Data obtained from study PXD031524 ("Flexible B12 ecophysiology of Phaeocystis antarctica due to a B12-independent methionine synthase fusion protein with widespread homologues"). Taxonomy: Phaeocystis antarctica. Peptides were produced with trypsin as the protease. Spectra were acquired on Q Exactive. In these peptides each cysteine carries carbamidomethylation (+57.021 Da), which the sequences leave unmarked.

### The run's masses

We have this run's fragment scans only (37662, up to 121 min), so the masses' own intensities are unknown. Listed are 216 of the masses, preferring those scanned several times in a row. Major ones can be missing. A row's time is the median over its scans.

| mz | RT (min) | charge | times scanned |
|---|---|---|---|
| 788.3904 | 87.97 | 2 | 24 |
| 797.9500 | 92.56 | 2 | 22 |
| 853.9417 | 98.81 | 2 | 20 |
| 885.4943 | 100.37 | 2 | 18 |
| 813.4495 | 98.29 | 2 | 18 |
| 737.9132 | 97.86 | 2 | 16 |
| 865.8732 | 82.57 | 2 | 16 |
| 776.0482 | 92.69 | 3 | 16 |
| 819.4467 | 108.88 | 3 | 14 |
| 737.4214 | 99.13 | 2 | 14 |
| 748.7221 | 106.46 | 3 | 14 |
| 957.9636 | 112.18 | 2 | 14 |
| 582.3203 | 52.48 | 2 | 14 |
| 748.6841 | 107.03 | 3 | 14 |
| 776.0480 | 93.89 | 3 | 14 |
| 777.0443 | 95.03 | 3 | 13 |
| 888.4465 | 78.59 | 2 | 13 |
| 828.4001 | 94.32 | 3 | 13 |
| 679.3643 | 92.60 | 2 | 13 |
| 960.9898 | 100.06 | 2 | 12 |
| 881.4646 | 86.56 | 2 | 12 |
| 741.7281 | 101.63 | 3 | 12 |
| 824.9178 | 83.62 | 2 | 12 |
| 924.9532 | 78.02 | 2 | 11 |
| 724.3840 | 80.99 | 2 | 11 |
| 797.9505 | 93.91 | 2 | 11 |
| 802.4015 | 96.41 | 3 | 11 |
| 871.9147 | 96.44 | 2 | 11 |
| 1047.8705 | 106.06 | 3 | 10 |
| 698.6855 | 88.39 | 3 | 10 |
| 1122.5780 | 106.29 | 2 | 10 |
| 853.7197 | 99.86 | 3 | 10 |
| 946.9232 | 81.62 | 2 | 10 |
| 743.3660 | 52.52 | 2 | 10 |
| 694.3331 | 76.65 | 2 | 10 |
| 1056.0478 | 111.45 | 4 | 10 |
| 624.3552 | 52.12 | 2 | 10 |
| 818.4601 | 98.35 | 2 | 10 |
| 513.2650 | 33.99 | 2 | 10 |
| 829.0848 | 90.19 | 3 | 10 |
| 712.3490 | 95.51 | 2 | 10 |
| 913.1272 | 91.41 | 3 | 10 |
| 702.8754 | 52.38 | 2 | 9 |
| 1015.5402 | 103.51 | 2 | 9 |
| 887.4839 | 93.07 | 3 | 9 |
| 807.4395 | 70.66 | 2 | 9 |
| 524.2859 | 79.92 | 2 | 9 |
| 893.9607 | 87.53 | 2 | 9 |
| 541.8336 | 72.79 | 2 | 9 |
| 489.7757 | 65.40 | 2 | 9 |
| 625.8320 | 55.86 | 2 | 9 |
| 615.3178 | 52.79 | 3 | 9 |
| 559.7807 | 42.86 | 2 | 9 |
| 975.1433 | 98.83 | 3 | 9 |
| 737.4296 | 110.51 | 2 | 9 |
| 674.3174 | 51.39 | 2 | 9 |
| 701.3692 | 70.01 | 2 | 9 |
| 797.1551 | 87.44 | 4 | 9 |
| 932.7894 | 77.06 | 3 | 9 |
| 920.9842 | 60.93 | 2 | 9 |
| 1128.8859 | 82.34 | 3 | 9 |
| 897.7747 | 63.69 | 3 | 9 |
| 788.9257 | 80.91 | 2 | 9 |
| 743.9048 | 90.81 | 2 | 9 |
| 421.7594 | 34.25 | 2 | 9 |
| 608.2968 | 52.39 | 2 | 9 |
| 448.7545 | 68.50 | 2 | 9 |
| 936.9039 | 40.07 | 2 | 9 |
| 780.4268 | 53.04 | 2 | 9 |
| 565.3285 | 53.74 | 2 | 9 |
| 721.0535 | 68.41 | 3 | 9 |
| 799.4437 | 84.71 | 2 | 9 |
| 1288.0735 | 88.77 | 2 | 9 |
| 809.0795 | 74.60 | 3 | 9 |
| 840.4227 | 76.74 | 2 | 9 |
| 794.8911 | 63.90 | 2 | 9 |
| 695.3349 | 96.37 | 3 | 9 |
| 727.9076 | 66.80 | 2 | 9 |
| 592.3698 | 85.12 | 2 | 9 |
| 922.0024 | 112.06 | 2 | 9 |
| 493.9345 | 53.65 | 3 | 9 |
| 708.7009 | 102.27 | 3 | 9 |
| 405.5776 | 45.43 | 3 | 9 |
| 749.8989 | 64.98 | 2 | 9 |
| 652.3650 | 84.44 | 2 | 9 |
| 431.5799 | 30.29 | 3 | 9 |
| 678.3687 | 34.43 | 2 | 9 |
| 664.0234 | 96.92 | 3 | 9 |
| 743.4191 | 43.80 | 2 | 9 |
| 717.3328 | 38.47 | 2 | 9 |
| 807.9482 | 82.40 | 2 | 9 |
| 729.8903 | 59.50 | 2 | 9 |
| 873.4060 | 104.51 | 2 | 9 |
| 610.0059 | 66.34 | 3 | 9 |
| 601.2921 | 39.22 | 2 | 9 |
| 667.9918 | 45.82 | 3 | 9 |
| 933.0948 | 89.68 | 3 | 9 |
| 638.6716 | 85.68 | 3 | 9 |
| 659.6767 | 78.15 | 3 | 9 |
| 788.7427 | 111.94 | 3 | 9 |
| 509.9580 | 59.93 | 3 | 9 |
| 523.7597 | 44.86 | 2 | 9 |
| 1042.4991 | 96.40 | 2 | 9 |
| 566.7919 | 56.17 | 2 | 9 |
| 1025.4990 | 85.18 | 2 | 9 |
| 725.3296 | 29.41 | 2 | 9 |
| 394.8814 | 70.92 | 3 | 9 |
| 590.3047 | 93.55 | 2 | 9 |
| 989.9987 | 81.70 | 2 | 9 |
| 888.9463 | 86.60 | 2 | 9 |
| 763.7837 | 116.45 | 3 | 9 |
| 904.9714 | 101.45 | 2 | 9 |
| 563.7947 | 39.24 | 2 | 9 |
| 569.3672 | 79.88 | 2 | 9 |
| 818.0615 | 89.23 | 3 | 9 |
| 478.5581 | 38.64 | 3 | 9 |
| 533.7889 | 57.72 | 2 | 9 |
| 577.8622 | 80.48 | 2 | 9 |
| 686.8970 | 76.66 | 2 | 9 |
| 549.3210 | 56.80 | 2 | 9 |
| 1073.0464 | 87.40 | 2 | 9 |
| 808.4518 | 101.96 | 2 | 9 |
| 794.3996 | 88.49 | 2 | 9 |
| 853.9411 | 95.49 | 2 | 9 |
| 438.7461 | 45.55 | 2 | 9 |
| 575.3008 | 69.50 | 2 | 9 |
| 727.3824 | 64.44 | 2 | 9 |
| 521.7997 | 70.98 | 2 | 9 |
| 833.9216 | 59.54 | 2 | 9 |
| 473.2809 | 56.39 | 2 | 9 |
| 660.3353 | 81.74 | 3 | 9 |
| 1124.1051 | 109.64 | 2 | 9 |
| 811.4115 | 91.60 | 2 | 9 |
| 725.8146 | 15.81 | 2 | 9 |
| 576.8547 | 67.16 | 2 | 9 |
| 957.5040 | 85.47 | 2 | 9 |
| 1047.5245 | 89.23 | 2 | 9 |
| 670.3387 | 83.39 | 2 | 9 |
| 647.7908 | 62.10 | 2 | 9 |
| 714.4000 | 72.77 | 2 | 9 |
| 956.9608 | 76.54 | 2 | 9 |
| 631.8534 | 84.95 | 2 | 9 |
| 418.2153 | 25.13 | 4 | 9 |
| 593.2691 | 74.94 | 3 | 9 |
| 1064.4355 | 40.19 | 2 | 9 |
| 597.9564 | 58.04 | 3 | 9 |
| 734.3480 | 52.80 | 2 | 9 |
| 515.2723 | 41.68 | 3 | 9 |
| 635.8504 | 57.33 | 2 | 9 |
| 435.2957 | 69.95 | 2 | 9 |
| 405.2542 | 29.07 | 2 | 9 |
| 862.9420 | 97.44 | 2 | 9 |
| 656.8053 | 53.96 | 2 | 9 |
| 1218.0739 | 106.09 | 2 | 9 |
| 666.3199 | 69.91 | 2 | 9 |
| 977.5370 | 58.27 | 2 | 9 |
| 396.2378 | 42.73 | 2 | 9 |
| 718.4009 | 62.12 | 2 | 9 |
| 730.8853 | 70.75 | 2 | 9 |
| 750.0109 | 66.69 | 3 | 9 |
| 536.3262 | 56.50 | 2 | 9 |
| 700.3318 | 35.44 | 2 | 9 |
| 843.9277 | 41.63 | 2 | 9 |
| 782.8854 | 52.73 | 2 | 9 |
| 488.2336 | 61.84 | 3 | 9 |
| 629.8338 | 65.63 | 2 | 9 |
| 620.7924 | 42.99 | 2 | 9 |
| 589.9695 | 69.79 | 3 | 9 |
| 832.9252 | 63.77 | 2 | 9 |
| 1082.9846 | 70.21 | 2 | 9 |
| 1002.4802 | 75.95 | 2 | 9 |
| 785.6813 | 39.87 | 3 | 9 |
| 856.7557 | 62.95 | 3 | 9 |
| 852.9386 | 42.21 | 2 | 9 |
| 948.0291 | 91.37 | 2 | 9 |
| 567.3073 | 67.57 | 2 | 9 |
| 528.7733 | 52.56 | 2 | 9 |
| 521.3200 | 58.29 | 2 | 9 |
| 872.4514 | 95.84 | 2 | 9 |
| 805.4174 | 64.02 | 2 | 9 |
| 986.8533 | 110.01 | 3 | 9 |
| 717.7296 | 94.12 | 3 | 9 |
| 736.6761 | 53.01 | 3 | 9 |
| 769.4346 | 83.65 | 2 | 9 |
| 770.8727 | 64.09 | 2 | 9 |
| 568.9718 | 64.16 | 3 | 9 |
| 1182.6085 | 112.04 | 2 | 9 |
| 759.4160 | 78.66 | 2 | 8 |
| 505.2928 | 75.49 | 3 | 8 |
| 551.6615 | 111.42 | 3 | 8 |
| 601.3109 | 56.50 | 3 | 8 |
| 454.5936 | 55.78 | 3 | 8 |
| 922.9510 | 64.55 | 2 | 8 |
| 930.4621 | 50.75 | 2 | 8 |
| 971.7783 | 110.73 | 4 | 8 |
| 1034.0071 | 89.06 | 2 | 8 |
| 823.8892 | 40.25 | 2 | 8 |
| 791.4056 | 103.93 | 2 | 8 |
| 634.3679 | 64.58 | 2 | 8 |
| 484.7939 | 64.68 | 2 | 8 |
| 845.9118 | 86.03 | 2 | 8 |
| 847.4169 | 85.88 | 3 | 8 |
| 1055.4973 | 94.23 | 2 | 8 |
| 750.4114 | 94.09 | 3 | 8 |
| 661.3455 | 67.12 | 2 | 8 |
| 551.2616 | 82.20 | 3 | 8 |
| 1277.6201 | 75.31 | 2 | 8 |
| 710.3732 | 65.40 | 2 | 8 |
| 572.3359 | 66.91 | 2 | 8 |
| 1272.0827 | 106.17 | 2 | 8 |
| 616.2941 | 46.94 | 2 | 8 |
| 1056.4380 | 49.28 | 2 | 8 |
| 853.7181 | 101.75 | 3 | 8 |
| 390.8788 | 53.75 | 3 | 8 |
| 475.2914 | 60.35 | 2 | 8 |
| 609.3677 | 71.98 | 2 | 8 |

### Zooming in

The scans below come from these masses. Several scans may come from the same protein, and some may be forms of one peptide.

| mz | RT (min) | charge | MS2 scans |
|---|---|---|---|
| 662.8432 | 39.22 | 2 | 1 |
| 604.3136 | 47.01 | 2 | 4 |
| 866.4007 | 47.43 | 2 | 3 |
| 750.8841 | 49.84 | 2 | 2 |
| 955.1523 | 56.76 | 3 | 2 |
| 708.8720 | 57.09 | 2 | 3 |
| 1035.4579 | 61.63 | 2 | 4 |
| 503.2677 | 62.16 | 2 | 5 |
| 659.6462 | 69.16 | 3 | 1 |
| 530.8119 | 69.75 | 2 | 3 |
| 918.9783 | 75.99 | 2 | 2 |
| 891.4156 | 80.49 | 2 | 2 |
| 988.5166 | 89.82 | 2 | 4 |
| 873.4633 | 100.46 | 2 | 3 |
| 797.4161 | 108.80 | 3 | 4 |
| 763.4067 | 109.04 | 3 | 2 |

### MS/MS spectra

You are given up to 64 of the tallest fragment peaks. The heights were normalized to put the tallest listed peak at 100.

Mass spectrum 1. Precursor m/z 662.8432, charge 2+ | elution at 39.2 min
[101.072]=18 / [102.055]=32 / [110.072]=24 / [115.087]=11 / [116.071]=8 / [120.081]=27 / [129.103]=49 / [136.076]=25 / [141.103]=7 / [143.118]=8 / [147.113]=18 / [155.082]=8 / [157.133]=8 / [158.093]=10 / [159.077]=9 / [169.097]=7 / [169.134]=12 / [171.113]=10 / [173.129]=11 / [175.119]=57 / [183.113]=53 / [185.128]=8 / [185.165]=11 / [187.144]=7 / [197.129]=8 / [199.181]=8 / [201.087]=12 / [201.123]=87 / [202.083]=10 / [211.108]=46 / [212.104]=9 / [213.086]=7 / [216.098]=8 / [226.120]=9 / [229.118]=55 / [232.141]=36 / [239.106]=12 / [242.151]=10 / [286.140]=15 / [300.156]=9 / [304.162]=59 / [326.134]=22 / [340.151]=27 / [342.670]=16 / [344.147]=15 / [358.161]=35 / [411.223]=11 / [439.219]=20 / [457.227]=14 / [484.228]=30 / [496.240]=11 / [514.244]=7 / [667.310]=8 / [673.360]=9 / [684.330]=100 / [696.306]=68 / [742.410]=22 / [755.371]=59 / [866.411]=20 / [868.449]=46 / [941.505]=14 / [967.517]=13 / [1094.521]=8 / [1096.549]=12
Explained peaks: a1 102.055, int AP-CO 141.103, int LA-CO 157.133, y1-NH3 158.093, int AP 169.097, y1 175.119, int LA 185.128, a2 201.123, b2-H2O 211.108, b2 229.118, y2 304.162, b3-H2O 340.151, y6^2 342.670, b3 358.161, b4-H2O 439.219, b4 457.227, y6-NH3 667.310, y6 684.330, y7 755.371, y8 868.449, y9 967.517
Best candidate: EVEVLAPPADER
Reliability: 99%
Source protein: AD domain-containing protein (PANT1444_LOCUS9150, A0A7S0HMG9)

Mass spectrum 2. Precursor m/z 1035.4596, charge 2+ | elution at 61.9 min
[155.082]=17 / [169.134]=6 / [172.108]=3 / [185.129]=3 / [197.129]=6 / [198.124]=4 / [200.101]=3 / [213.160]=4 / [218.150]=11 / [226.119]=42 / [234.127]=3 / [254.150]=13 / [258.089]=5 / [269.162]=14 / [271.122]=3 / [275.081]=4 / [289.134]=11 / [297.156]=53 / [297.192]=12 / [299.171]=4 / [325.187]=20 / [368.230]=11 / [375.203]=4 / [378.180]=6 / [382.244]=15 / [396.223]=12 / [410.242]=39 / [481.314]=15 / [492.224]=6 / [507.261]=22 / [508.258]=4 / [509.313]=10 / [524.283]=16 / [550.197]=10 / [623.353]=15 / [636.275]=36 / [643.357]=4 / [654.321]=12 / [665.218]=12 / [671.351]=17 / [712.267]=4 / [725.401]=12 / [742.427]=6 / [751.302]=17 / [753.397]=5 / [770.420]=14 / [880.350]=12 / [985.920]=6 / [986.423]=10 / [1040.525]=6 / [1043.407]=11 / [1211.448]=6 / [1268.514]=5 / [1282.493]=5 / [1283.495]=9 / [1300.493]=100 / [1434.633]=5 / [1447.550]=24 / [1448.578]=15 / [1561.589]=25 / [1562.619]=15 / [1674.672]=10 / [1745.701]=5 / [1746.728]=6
Explained peaks: int PG 155.082, a2 169.134, int AL 185.129, b2 197.129, int GAA 200.101, y2 218.150, int PGA 226.119, b3 254.150, int PC 258.089, int NC 275.081, int CK 289.134, int PGAA 297.156, a4 297.192, int ALN 299.171, b4 325.187, a5 368.230, int LNF 375.203, y3 378.180, b5 396.223, int PGAAL 410.242, a6 481.314, y4 492.224, b6 509.313, int PGAALN 524.283, int PCYE 550.197, b7 623.353, y6 636.275, int PCYED 665.218, a8 742.427, y7 751.302, b8-NH3 753.397, b8 770.420, y8 880.350, y18^2 985.920, y18^2 M+1 986.423, y9 1043.407, y11-H2O 1282.493, y11 1300.493, b13 1434.633, y12 1447.550, y13 1561.589, y14 1674.672, y15 1745.701
Best candidate: VPGAALNFPCYEDGSNCKA
Reliability: 99%
Source protein: Peptidase C1A papain C-terminal domain-containing protein (PANT1444_LOCUS11205, A0A7S0ENQ6)

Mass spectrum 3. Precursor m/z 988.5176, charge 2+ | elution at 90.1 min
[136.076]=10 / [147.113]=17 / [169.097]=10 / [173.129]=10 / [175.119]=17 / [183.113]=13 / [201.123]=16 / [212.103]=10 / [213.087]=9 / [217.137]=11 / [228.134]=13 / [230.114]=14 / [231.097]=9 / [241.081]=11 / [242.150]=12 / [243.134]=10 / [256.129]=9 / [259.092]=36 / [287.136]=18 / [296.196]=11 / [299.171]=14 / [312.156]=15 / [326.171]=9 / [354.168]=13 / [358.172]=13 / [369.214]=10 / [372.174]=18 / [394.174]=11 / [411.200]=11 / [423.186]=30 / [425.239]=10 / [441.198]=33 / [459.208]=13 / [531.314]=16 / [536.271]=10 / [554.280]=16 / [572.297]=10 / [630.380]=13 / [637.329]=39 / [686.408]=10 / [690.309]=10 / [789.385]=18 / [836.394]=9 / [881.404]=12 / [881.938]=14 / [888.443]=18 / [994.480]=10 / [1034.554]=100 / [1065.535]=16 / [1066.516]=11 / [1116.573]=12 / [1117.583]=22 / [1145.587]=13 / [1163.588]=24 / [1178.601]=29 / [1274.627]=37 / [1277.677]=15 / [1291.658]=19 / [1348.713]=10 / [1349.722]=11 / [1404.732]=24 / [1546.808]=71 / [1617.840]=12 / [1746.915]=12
Explained peaks: Imm-Y 136.076, y1 147.113, int LS-CO 173.129, int LS-H2O 183.113, int LS 201.123, a2 231.097, b2-H2O 241.081, int LQ 242.150, int EL 243.134, b2 259.092, b3-H2O 354.168, b3 372.174, b4-H2O 441.198, b4 459.208, y5 531.314, b5-H2O 554.280, b5 572.297, y6 630.380, y12-H2O^2 637.329, y10 1034.554, y11-H2O 1145.587, y11 1163.588, y12-NH3 1274.627, y12 1291.658, y13 1404.732
Best candidate: EELSLLQEPGSYVGEVVK
Reliability: 99%
Source protein: Proteasomal ATPase OB C-terminal domain-containing protein (PANT1444_LOCUS8062, A0A7S0HI77)

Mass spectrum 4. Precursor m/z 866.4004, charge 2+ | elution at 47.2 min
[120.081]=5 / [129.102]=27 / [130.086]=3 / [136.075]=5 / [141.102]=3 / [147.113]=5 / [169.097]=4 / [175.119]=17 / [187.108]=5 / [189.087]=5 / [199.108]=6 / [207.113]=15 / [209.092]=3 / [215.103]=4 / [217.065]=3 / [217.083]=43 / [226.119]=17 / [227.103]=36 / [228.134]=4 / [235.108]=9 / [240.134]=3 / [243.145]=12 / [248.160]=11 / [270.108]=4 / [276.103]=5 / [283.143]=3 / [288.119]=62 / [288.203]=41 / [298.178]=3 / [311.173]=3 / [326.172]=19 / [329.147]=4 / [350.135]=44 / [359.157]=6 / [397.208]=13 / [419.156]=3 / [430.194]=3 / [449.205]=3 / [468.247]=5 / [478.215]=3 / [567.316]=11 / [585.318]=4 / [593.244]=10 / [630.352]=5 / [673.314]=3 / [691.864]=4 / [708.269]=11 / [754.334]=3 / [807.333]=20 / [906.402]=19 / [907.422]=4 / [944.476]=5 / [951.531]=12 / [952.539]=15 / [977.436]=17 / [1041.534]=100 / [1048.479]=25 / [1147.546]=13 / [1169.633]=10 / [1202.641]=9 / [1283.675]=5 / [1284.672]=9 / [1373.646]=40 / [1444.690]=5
Explained peaks: y1-H2O 129.102, y1-NH3 130.086, y1 147.113, a2 189.087, b2 217.083, int AAP 240.134, y2 248.160, b3-H2O 270.108, b3 288.119, int PEV 326.172, b4 359.157, int APEV 397.208, int PEVAA 468.247, y4 478.215, int PEVAAV 567.316, y5 593.244, y6 708.269, y7 807.333, y8 906.402, y9 977.436, y10 1048.479, y11 1147.546, y13 1373.646, y14 1444.690
Best candidate: TDAAPEVAAVVDDDDTK
Reliability: 99%
Source protein: Uncharacterized protein (PANT1444_LOCUS7635, A0A7S0EGB2)

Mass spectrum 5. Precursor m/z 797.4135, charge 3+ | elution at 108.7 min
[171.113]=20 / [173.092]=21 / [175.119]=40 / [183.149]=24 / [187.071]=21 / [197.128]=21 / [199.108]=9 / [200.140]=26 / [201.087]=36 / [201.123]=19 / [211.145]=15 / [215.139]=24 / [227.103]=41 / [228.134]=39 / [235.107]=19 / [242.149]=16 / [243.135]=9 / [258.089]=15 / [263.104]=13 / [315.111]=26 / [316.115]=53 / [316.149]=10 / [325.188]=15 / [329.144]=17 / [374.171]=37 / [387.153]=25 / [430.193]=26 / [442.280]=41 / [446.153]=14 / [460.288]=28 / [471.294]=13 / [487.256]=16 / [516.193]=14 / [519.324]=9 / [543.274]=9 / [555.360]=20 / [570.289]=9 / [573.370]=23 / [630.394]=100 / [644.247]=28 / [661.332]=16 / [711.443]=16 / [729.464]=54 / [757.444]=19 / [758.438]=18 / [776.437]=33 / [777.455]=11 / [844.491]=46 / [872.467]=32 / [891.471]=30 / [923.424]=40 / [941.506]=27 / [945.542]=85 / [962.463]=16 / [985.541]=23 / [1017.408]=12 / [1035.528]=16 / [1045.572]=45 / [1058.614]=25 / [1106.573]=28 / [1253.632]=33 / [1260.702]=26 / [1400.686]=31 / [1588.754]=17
Explained peaks: int GI 171.113, a2 173.092, y1 175.119, int DA 187.071, int IT-H2O 197.128, int PE-CO 199.108, b2 201.087, int IT 215.139, int PE 227.103, b3 316.115, int TDV 316.149, int AEQ 329.144, int PEF 374.171, b4 387.153, y4-H2O 442.280, y4 460.288, int PEFI 487.256, b5 516.193, y5-H2O 555.360, y5 573.370, y6 630.394, b6 644.247, y7-H2O 711.443, y7 729.464, y8 844.491, y9 945.542, b9 1017.408, y10 1058.614, y12 1260.702
Best candidate: AEDAEQPEFITTLTDVGITALR
Reliability: 99%
Source protein: DoxX family protein (PANT1444_LOCUS16820, A0A7S0F5G7)

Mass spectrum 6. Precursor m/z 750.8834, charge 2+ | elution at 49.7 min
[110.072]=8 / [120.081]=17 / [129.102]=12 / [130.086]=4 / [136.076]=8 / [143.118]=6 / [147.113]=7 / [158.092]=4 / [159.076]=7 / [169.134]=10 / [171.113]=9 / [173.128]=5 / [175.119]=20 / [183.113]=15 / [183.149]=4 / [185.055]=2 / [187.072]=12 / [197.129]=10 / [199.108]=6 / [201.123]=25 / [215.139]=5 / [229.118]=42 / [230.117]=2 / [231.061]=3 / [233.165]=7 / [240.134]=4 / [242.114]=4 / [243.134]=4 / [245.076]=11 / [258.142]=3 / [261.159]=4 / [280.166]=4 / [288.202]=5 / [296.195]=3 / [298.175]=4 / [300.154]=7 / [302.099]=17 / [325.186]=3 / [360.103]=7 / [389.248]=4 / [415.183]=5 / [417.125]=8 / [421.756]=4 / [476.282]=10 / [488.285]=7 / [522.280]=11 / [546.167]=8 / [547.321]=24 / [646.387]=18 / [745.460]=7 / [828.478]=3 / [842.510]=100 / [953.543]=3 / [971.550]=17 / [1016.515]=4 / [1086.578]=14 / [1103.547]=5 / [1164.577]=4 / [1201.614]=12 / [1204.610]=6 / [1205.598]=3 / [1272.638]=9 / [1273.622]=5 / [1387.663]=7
Explained peaks: int VA-CO 143.118, y1-NH3 158.092, int AS 159.076, int PV-CO 169.134, int VA 171.113, y1 175.119, int DA 187.072, int PV 197.129, a2 201.123, int TL 215.139, b2 229.118, int DD 231.061, int VAS-H2O 240.134, int DE 245.076, int VAS 258.142, y2 288.202, int PVV 296.195, b3 300.154, int DAD 302.099, int DDE 360.103, y3 389.248, b4 415.183, int DADD 417.125, y8^2 421.756, y4 476.282, y5 547.321, y6 646.387, y7 745.460, y8 842.510, y9-H2O 953.543, y9 971.550, y10 1086.578, y11 1201.614, y12 1272.638, y13 1387.663
Best candidate: IDADDEPVVASTLR
Reliability: 99%
Source protein: Thioredoxin domain-containing protein (PANT1444_LOCUS4408, A0A7S0HGI7)

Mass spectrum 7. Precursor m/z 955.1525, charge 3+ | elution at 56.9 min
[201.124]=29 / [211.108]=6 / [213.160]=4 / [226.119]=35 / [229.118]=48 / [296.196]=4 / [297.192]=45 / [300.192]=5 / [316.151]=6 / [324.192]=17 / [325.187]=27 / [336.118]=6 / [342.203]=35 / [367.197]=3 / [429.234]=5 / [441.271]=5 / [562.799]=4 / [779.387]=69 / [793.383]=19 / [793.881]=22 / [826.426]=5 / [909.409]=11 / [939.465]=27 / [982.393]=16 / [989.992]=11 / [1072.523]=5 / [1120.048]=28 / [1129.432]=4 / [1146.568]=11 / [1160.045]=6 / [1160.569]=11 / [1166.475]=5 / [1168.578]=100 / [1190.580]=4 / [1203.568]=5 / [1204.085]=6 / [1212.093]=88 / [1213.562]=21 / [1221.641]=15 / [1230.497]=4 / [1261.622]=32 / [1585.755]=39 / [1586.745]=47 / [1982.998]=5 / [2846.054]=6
Explained peaks: a2 201.124, b2-H2O 211.108, int VL 213.160, b2 229.118, int LVS 300.192, b3-H2O 324.192, b3 342.203, b4 441.271, y11^2 562.799, y15^2 826.426, y17^2 939.465, y18^2 989.992, y20^2 1120.048, y21^2 1168.578, y22-NH3^2 1203.568, y22^2 1212.093, y12 1221.641, y23^2 1261.622
Best candidate: EVLVSPPYTPENCRPPPGQTTSALPR
Reliability: 90%
Source protein: AD domain-containing protein (PANT1444_LOCUS9150, A0A7S0HMG9)

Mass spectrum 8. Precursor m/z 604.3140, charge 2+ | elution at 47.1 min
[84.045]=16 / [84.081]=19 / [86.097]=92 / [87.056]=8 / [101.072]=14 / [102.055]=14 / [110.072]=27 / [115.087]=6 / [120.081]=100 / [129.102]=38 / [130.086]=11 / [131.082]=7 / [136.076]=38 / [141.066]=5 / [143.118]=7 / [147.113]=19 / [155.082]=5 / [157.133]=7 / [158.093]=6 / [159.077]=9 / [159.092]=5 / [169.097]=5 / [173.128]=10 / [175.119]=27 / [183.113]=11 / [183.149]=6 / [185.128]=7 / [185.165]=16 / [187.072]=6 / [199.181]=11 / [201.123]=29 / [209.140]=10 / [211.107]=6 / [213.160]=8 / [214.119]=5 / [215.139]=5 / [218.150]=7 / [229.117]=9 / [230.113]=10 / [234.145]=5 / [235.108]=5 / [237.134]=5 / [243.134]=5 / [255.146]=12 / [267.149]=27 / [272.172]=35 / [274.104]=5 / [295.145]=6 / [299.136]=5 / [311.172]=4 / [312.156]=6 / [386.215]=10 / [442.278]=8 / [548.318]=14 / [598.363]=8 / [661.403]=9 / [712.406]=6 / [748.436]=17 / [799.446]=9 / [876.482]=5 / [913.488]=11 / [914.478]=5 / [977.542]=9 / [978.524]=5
Explained peaks: Imm-N 87.056, Imm-F 120.081, y1-NH3 158.093, y1 175.119, y2-NH3 255.146, a2 267.149, y2 272.172, b2 295.145, y4 442.278, y6 598.363, y7 712.406, y8 799.446, y9 913.488
Best candidate: FFNSNGVAVPR
Reliability: 99%
Source protein: Uncharacterized protein (PANT1444_LOCUS14652, A0A7S0HU79)

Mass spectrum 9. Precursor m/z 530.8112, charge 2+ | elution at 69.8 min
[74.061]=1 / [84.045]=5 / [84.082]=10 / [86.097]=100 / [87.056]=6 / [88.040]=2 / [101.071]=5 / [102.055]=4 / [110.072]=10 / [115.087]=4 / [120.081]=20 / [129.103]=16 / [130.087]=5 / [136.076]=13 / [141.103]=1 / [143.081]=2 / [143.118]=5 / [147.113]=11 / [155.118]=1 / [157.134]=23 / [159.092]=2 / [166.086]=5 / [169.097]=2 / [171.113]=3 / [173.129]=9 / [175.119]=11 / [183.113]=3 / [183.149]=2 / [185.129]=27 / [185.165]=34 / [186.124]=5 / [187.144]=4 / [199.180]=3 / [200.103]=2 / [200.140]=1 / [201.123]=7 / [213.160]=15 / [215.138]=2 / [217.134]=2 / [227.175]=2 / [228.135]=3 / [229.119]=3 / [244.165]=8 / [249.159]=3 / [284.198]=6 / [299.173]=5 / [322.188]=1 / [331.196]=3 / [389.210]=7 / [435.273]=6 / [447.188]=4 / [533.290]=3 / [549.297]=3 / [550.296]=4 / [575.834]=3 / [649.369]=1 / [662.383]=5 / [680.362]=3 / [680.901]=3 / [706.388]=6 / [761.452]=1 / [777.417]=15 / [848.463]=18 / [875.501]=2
Explained peaks: Imm-L/I 86.097, Imm-D 88.040, int AA-CO 115.087, Imm-F 120.081, int AA 143.081, int VA-CO 143.118, int VA 171.113, y1 175.119, a2 185.165, int AAG 200.103, int DI-CO 201.123, b2 213.160, int AGV 228.135, int DI 229.119, b3 284.198, int VAAG 299.173, y2 322.188, y3 435.273, y4 550.296, y5 649.369, y6 706.388, y7 777.417, y8 848.463
Best candidate: LVAAGVDIFR
Reliability: 99%
Source protein: Pyruvate kinase (PANT1444_LOCUS11186, A0A7S0ENP3)

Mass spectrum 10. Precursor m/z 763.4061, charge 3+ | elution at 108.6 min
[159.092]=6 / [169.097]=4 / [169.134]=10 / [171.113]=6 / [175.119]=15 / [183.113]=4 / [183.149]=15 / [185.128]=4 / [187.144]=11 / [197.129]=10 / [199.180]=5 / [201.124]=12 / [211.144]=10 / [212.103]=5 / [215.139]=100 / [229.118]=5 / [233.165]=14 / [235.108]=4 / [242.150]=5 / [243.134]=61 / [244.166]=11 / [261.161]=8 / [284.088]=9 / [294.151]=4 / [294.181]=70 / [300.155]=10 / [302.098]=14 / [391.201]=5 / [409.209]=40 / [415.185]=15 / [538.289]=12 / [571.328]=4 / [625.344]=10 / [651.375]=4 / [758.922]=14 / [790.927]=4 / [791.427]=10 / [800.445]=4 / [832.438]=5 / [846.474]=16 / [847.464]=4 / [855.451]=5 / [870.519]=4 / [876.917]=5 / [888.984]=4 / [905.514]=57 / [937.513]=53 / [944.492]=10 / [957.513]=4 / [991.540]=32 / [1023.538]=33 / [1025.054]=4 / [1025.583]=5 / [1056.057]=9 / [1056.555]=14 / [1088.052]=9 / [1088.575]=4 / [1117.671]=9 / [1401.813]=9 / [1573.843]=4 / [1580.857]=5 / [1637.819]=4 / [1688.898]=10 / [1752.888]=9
Explained peaks: no assignments
Best candidate: unidentified

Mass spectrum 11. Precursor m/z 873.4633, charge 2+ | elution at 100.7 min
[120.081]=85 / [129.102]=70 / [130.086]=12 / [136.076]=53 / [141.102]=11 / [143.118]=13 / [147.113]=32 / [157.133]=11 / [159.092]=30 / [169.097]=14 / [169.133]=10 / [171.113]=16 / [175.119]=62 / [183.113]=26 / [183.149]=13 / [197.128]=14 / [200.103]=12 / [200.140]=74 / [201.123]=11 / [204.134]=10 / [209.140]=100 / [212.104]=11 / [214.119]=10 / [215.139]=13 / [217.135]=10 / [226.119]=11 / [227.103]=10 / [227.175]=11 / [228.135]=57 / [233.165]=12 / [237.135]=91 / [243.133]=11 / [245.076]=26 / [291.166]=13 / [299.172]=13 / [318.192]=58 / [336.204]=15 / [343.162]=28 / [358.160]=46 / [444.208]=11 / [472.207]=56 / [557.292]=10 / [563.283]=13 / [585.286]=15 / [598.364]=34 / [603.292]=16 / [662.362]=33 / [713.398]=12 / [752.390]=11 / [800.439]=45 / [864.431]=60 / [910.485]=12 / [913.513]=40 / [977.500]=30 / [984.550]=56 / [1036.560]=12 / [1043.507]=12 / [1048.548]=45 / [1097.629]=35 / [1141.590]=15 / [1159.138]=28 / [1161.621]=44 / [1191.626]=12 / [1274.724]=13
Explained peaks: y1 175.119, a2 200.140, b2 228.135, b3 343.162, int IDE 358.160, a4 444.208, b4 472.207, a5 557.292, b5 585.286, y6-CH4SO 598.364, y6 662.362, y7-CH4SO 713.398, b7-NH3 752.390, y8 864.431, y9-CH4SO 913.513, y9 977.500, y10-CH4SO 984.550, y10 1048.548, y11-CH4SO 1097.629, b11 1141.590, y11 1161.621, y12 1274.724
Best candidate: NIDEILALSDGLM(ox)VAR
Reliability: 99%
Source protein: Pyruvate kinase (PANT1444_LOCUS11186, A0A7S0ENP3)

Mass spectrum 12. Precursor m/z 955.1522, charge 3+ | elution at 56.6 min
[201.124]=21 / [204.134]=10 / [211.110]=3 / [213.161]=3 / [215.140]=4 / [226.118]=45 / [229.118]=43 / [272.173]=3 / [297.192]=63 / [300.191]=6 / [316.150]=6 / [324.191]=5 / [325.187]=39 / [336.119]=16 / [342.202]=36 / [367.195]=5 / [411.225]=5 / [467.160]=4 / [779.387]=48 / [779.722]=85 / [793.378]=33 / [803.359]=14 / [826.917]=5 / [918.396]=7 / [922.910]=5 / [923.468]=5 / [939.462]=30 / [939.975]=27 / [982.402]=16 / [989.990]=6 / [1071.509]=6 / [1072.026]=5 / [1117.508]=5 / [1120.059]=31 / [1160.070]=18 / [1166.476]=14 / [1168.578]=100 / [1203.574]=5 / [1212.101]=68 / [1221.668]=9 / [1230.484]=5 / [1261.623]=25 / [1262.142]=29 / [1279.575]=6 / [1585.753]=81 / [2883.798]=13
The same precursor as scan 7 and at about the same time. Recurring here: that scan's b2, b3, y17^2, y18^2, y20^2, y21^2, y22^2 and y23^2.
Explained peaks: a2 201.124, b2-H2O 211.110, int VL 213.161, b2 229.118, y2 272.173, int LVS 300.191, b3-H2O 324.191, b3 342.202, y17^2 939.462, y18^2 989.990, y19^2 1071.509, y20^2 1120.059, y21-NH3^2 1160.070, y21^2 1168.578, y22-NH3^2 1203.574, y22^2 1212.101, y12 1221.668, y23^2 1261.623
Best candidate: EVLVSPPYTPENCRPPPGQTTSALPR
Reliability: 90%
Source protein: AD domain-containing protein (PANT1444_LOCUS9150, A0A7S0HMG9)

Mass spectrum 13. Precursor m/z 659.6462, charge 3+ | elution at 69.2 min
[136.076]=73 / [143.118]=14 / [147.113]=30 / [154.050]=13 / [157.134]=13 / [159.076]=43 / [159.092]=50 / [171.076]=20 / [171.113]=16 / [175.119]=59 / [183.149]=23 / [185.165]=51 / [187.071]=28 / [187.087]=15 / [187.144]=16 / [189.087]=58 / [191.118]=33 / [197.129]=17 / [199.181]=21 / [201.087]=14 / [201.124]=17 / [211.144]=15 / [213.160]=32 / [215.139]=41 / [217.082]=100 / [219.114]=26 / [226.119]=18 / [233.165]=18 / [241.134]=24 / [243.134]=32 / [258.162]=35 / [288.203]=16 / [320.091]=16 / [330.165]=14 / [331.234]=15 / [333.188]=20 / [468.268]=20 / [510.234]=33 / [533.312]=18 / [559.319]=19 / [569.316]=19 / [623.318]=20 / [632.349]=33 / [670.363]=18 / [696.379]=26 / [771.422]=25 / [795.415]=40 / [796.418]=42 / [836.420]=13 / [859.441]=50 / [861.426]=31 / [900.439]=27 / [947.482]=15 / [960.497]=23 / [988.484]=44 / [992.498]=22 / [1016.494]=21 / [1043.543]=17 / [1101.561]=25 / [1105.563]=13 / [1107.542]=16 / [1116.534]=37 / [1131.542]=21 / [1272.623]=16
Explained peaks: Imm-Y 136.076, Imm-W 159.092, y1 175.119, a2 191.118, b2 219.114, y4 510.234, y5-CH4SO 559.319, y5 623.318, y10-CH4SO 1107.542
Best candidate: AFTWGDKDGVNYLTM(ox)SR
Reliability: 90%
Source protein: Peptidase C1A papain C-terminal domain-containing protein (PANT1444_LOCUS11205, A0A7S0ENQ6)

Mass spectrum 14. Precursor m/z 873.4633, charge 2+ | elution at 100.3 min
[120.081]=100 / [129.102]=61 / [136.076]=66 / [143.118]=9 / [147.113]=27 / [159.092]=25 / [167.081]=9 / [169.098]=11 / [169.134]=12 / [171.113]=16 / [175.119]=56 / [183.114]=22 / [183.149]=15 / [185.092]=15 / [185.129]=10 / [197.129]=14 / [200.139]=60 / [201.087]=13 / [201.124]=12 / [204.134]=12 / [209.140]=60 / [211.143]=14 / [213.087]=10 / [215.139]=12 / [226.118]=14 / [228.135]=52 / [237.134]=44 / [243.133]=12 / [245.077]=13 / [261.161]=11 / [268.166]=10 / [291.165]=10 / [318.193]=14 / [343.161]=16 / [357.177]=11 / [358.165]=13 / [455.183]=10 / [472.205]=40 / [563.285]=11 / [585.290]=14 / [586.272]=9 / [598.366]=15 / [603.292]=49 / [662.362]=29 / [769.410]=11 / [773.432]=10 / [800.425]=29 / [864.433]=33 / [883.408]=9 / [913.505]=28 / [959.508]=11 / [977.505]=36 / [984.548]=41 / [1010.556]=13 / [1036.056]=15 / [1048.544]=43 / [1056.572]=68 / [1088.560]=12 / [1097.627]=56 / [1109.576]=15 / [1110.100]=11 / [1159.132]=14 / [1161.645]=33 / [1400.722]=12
The same precursor as scan 11 and at about the same time. Recurring here: scan 11's b4, b5, y1, y6, y8, y9, y10 and y11.
Explained peaks: y1 175.119, a2 200.139, b2 228.135, b3 343.161, b4-NH3 455.183, b4 472.205, b5 585.290, y6-CH4SO 598.366, y6 662.362, b7 769.410, y8-CH4SO 800.425, y8 864.433, y9-CH4SO 913.505, y9-H2O 959.508, y9 977.505, y10-CH4SO 984.548, y10 1048.544, y11-CH4SO 1097.627, y11 1161.645
Best candidate: NIDEILALSDGLM(ox)VAR
Reliability: 99%
Source protein: Pyruvate kinase (PANT1444_LOCUS11186, A0A7S0ENP3)

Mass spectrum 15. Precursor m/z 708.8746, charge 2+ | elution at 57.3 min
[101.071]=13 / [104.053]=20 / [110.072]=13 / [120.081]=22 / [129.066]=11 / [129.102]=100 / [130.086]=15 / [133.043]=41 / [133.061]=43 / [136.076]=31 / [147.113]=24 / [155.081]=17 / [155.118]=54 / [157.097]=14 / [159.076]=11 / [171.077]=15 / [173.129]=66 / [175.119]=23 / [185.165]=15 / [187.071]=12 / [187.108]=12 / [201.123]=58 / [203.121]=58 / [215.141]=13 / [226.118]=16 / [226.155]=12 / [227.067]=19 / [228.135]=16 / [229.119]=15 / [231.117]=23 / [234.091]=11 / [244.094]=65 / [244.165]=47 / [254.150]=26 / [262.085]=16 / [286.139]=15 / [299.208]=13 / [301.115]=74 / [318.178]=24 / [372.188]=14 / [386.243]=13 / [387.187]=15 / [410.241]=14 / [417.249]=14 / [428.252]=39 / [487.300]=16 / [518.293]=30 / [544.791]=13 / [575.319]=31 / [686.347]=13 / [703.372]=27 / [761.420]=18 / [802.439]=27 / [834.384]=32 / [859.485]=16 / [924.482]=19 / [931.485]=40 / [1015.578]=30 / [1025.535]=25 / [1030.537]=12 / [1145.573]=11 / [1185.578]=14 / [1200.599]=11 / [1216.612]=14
Explained peaks: Imm-Q 101.071, a2 173.129, y1 175.119, b2 201.123, a3 244.165, b3-H2O 254.150, int ADV 286.139, b4 387.187, y4 487.300, y6-NH3 686.347, y6 703.372, y7 802.439, y8 931.485, y10 1145.573, y11 1216.612
Best candidate: SLADVEVTDIAQR
Reliability: 99%
Source protein: Protein kinase domain-containing protein (PANT1444_LOCUS18756, A0A6T7TT11)
Likely interfering peptide: VMCTYSVFPSPK (2+, m/z 708.34): y1 147.113, b2 231.117, y4 428.252, y5 575.319, y7 761.420, y8 924.482, y9 1025.535

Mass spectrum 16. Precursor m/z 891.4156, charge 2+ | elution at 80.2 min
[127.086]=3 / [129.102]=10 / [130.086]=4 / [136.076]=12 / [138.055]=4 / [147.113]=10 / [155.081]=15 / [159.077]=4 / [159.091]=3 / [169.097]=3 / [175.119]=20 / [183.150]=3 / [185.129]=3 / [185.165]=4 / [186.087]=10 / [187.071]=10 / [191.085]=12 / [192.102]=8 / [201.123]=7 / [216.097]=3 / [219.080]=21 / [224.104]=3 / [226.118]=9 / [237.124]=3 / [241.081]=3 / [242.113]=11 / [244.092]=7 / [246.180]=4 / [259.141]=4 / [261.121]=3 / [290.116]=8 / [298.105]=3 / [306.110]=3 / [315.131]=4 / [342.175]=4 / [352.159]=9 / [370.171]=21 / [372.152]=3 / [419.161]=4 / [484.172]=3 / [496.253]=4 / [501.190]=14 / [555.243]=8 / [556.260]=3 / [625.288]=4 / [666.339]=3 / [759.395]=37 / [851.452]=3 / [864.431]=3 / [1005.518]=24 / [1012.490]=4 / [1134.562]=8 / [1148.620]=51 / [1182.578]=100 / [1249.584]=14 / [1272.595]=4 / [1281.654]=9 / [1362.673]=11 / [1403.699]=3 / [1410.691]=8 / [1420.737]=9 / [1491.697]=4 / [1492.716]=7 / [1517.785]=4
Explained peaks: Imm-Y 136.076, a2 159.077, y1 175.119, b2 187.071, a3 216.097, b3 244.092, int GQE 315.131, b4 372.152, b5-NH3 484.172, y4 496.253, b5 501.190, y5 625.288, y10 1182.578, y11 1281.654, y12 1410.691
Best candidate: DAGQEVPAFLEEASYR
Reliability: 90%
Source protein: RNA helicase (PANT1444_LOCUS19038, A0A7S0I0N4)
Likely interfering peptide: YTPGSQPSIEESLFVK (2+, m/z 891.45): y1 147.113, y2 246.180, y7 851.452, y10 1148.620, y13 1420.737, y14 1517.785

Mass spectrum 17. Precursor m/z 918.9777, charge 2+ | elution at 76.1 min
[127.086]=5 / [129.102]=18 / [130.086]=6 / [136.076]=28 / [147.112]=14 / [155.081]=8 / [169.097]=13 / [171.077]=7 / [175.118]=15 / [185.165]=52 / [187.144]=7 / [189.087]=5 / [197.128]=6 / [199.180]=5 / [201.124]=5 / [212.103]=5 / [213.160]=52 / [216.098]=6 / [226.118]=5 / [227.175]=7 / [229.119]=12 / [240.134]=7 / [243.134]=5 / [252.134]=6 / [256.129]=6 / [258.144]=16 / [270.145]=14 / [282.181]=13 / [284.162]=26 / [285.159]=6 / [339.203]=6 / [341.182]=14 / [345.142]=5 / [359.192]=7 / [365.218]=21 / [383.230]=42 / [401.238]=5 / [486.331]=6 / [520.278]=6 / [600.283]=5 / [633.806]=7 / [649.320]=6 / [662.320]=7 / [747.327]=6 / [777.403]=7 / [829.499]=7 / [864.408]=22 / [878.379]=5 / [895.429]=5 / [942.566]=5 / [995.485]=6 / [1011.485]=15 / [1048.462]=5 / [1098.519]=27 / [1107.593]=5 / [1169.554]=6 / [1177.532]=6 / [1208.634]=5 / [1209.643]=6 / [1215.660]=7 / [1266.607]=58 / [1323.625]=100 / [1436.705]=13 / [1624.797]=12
Explained peaks: int GP-CO 127.086, y1-H2O 129.102, y1-NH3 130.086, y1 147.112, int GP 155.081, int PA 169.097, int ST-H2O 171.077, a2 185.165, int ST 189.087, b2 213.160, int SQ 216.098, int GPA 226.118, int IE 243.134, int PAS 256.129, y2-H2O 258.144, b3-H2O 282.181, int LGPA 339.203, int SQE 345.142, int STLG 359.192, b4-H2O 383.230, b4 401.238, y4 520.278, y11^2 633.806, y5 649.320, y12^2 662.320, y7 864.408, y8 1011.485, y9 1098.519, y10 1169.554, y11 1266.607, y12 1323.625, y13 1436.705, y15 1624.797
Best candidate: IVSTLGPASFSQEMIEK
Reliability: 99%
Source protein: Pyruvate kinase (PANT1444_LOCUS11186, A0A7S0ENP3)

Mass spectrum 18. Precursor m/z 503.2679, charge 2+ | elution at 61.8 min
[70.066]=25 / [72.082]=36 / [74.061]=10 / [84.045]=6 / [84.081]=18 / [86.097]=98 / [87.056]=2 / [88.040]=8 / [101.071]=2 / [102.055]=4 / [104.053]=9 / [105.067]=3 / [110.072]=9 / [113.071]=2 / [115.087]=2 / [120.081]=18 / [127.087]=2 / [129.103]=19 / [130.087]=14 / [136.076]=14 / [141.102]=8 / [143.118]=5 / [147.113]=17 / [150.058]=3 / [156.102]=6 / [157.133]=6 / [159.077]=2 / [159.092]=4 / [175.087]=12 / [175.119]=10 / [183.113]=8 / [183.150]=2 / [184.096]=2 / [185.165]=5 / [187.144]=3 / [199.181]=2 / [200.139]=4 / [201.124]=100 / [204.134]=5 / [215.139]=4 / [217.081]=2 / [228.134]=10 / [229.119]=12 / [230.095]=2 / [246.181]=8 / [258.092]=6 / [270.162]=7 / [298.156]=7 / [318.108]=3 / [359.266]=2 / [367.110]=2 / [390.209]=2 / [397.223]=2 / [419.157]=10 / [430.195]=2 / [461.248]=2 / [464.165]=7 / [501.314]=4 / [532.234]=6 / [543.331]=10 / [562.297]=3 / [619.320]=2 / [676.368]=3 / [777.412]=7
Explained peaks: no assignments
Best candidate: unknown

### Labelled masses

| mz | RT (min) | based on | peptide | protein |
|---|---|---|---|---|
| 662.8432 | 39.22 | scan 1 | EVEVLAPPADER | AD domain-containing protein (A0A7S0HMG9) |
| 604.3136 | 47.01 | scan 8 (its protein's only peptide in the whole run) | FFNSNGVAVPR | Uncharacterized protein (A0A7S0HU79) (rests on one peptide) |
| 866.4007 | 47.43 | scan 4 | TDAAPEVAAVVDDDDTK | Uncharacterized protein (A0A7S0EGB2) |
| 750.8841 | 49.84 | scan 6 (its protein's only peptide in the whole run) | IDADDEPVVASTLR | Thioredoxin domain-containing protein (A0A7S0HGI7) (rests on one peptide) |
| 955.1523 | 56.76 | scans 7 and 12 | EVLVSPPYTPENCRPPPGQTTSALPR | AD domain-containing protein (A0A7S0HMG9) |
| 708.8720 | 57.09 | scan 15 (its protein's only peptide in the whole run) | SLADVEVTDIAQR | Protein kinase domain-containing protein (A0A6T7TT11) (rests on one peptide) |
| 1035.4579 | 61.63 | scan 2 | VPGAALNFPCYEDGSNCKA | Peptidase C1A papain C-terminal domain-containing protein (A0A7S0ENQ6) |
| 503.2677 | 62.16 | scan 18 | unlabelled | - |
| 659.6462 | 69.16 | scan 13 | AFTWGDKDGVNYLTM(ox)SR | Peptidase C1A papain C-terminal domain-containing protein (A0A7S0ENQ6) |
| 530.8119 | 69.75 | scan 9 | LVAAGVDIFR | Pyruvate kinase (A0A7S0ENP3) |
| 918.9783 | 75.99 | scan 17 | IVSTLGPASFSQEMIEK | Pyruvate kinase (A0A7S0ENP3) |
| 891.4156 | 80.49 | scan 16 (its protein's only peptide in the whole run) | DAGQEVPAFLEEASYR | RNA helicase (A0A7S0I0N4) (rests on one peptide) |
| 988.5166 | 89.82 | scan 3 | EELSLLQEPGSYVGEVVK | Proteasomal ATPase OB C-terminal domain-containing protein (A0A7S0HI77) |
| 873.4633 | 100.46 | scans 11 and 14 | NIDEILALSDGLM(ox)VAR | Pyruvate kinase (A0A7S0ENP3) |
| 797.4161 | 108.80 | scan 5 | AEDAEQPEFITTLTDVGITALR | DoxX family protein (A0A7S0F5G7) |
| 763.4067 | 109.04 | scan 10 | unlabelled | - |

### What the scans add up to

- Scans 1, 7 and 12: 2 peptides of AD domain-containing protein (PANT1444_LOCUS9150, A0A7S0HMG9). These scans cover residues 78-89 and 160-185 of its 203 residues.
- Scans 2 and 13: 2 peptides of Peptidase C1A papain C-terminal domain-containing protein (PANT1444_LOCUS11205, A0A7S0ENQ6). These scans cover residues 56-72 and 320-338 of its 338 residues.
- Scans 9, 11, 14 and 17: 3 peptides of Pyruvate kinase (PANT1444_LOCUS11186, A0A7S0ENP3). These scans cover residues 89-115 and 326-341 of its 443 residues.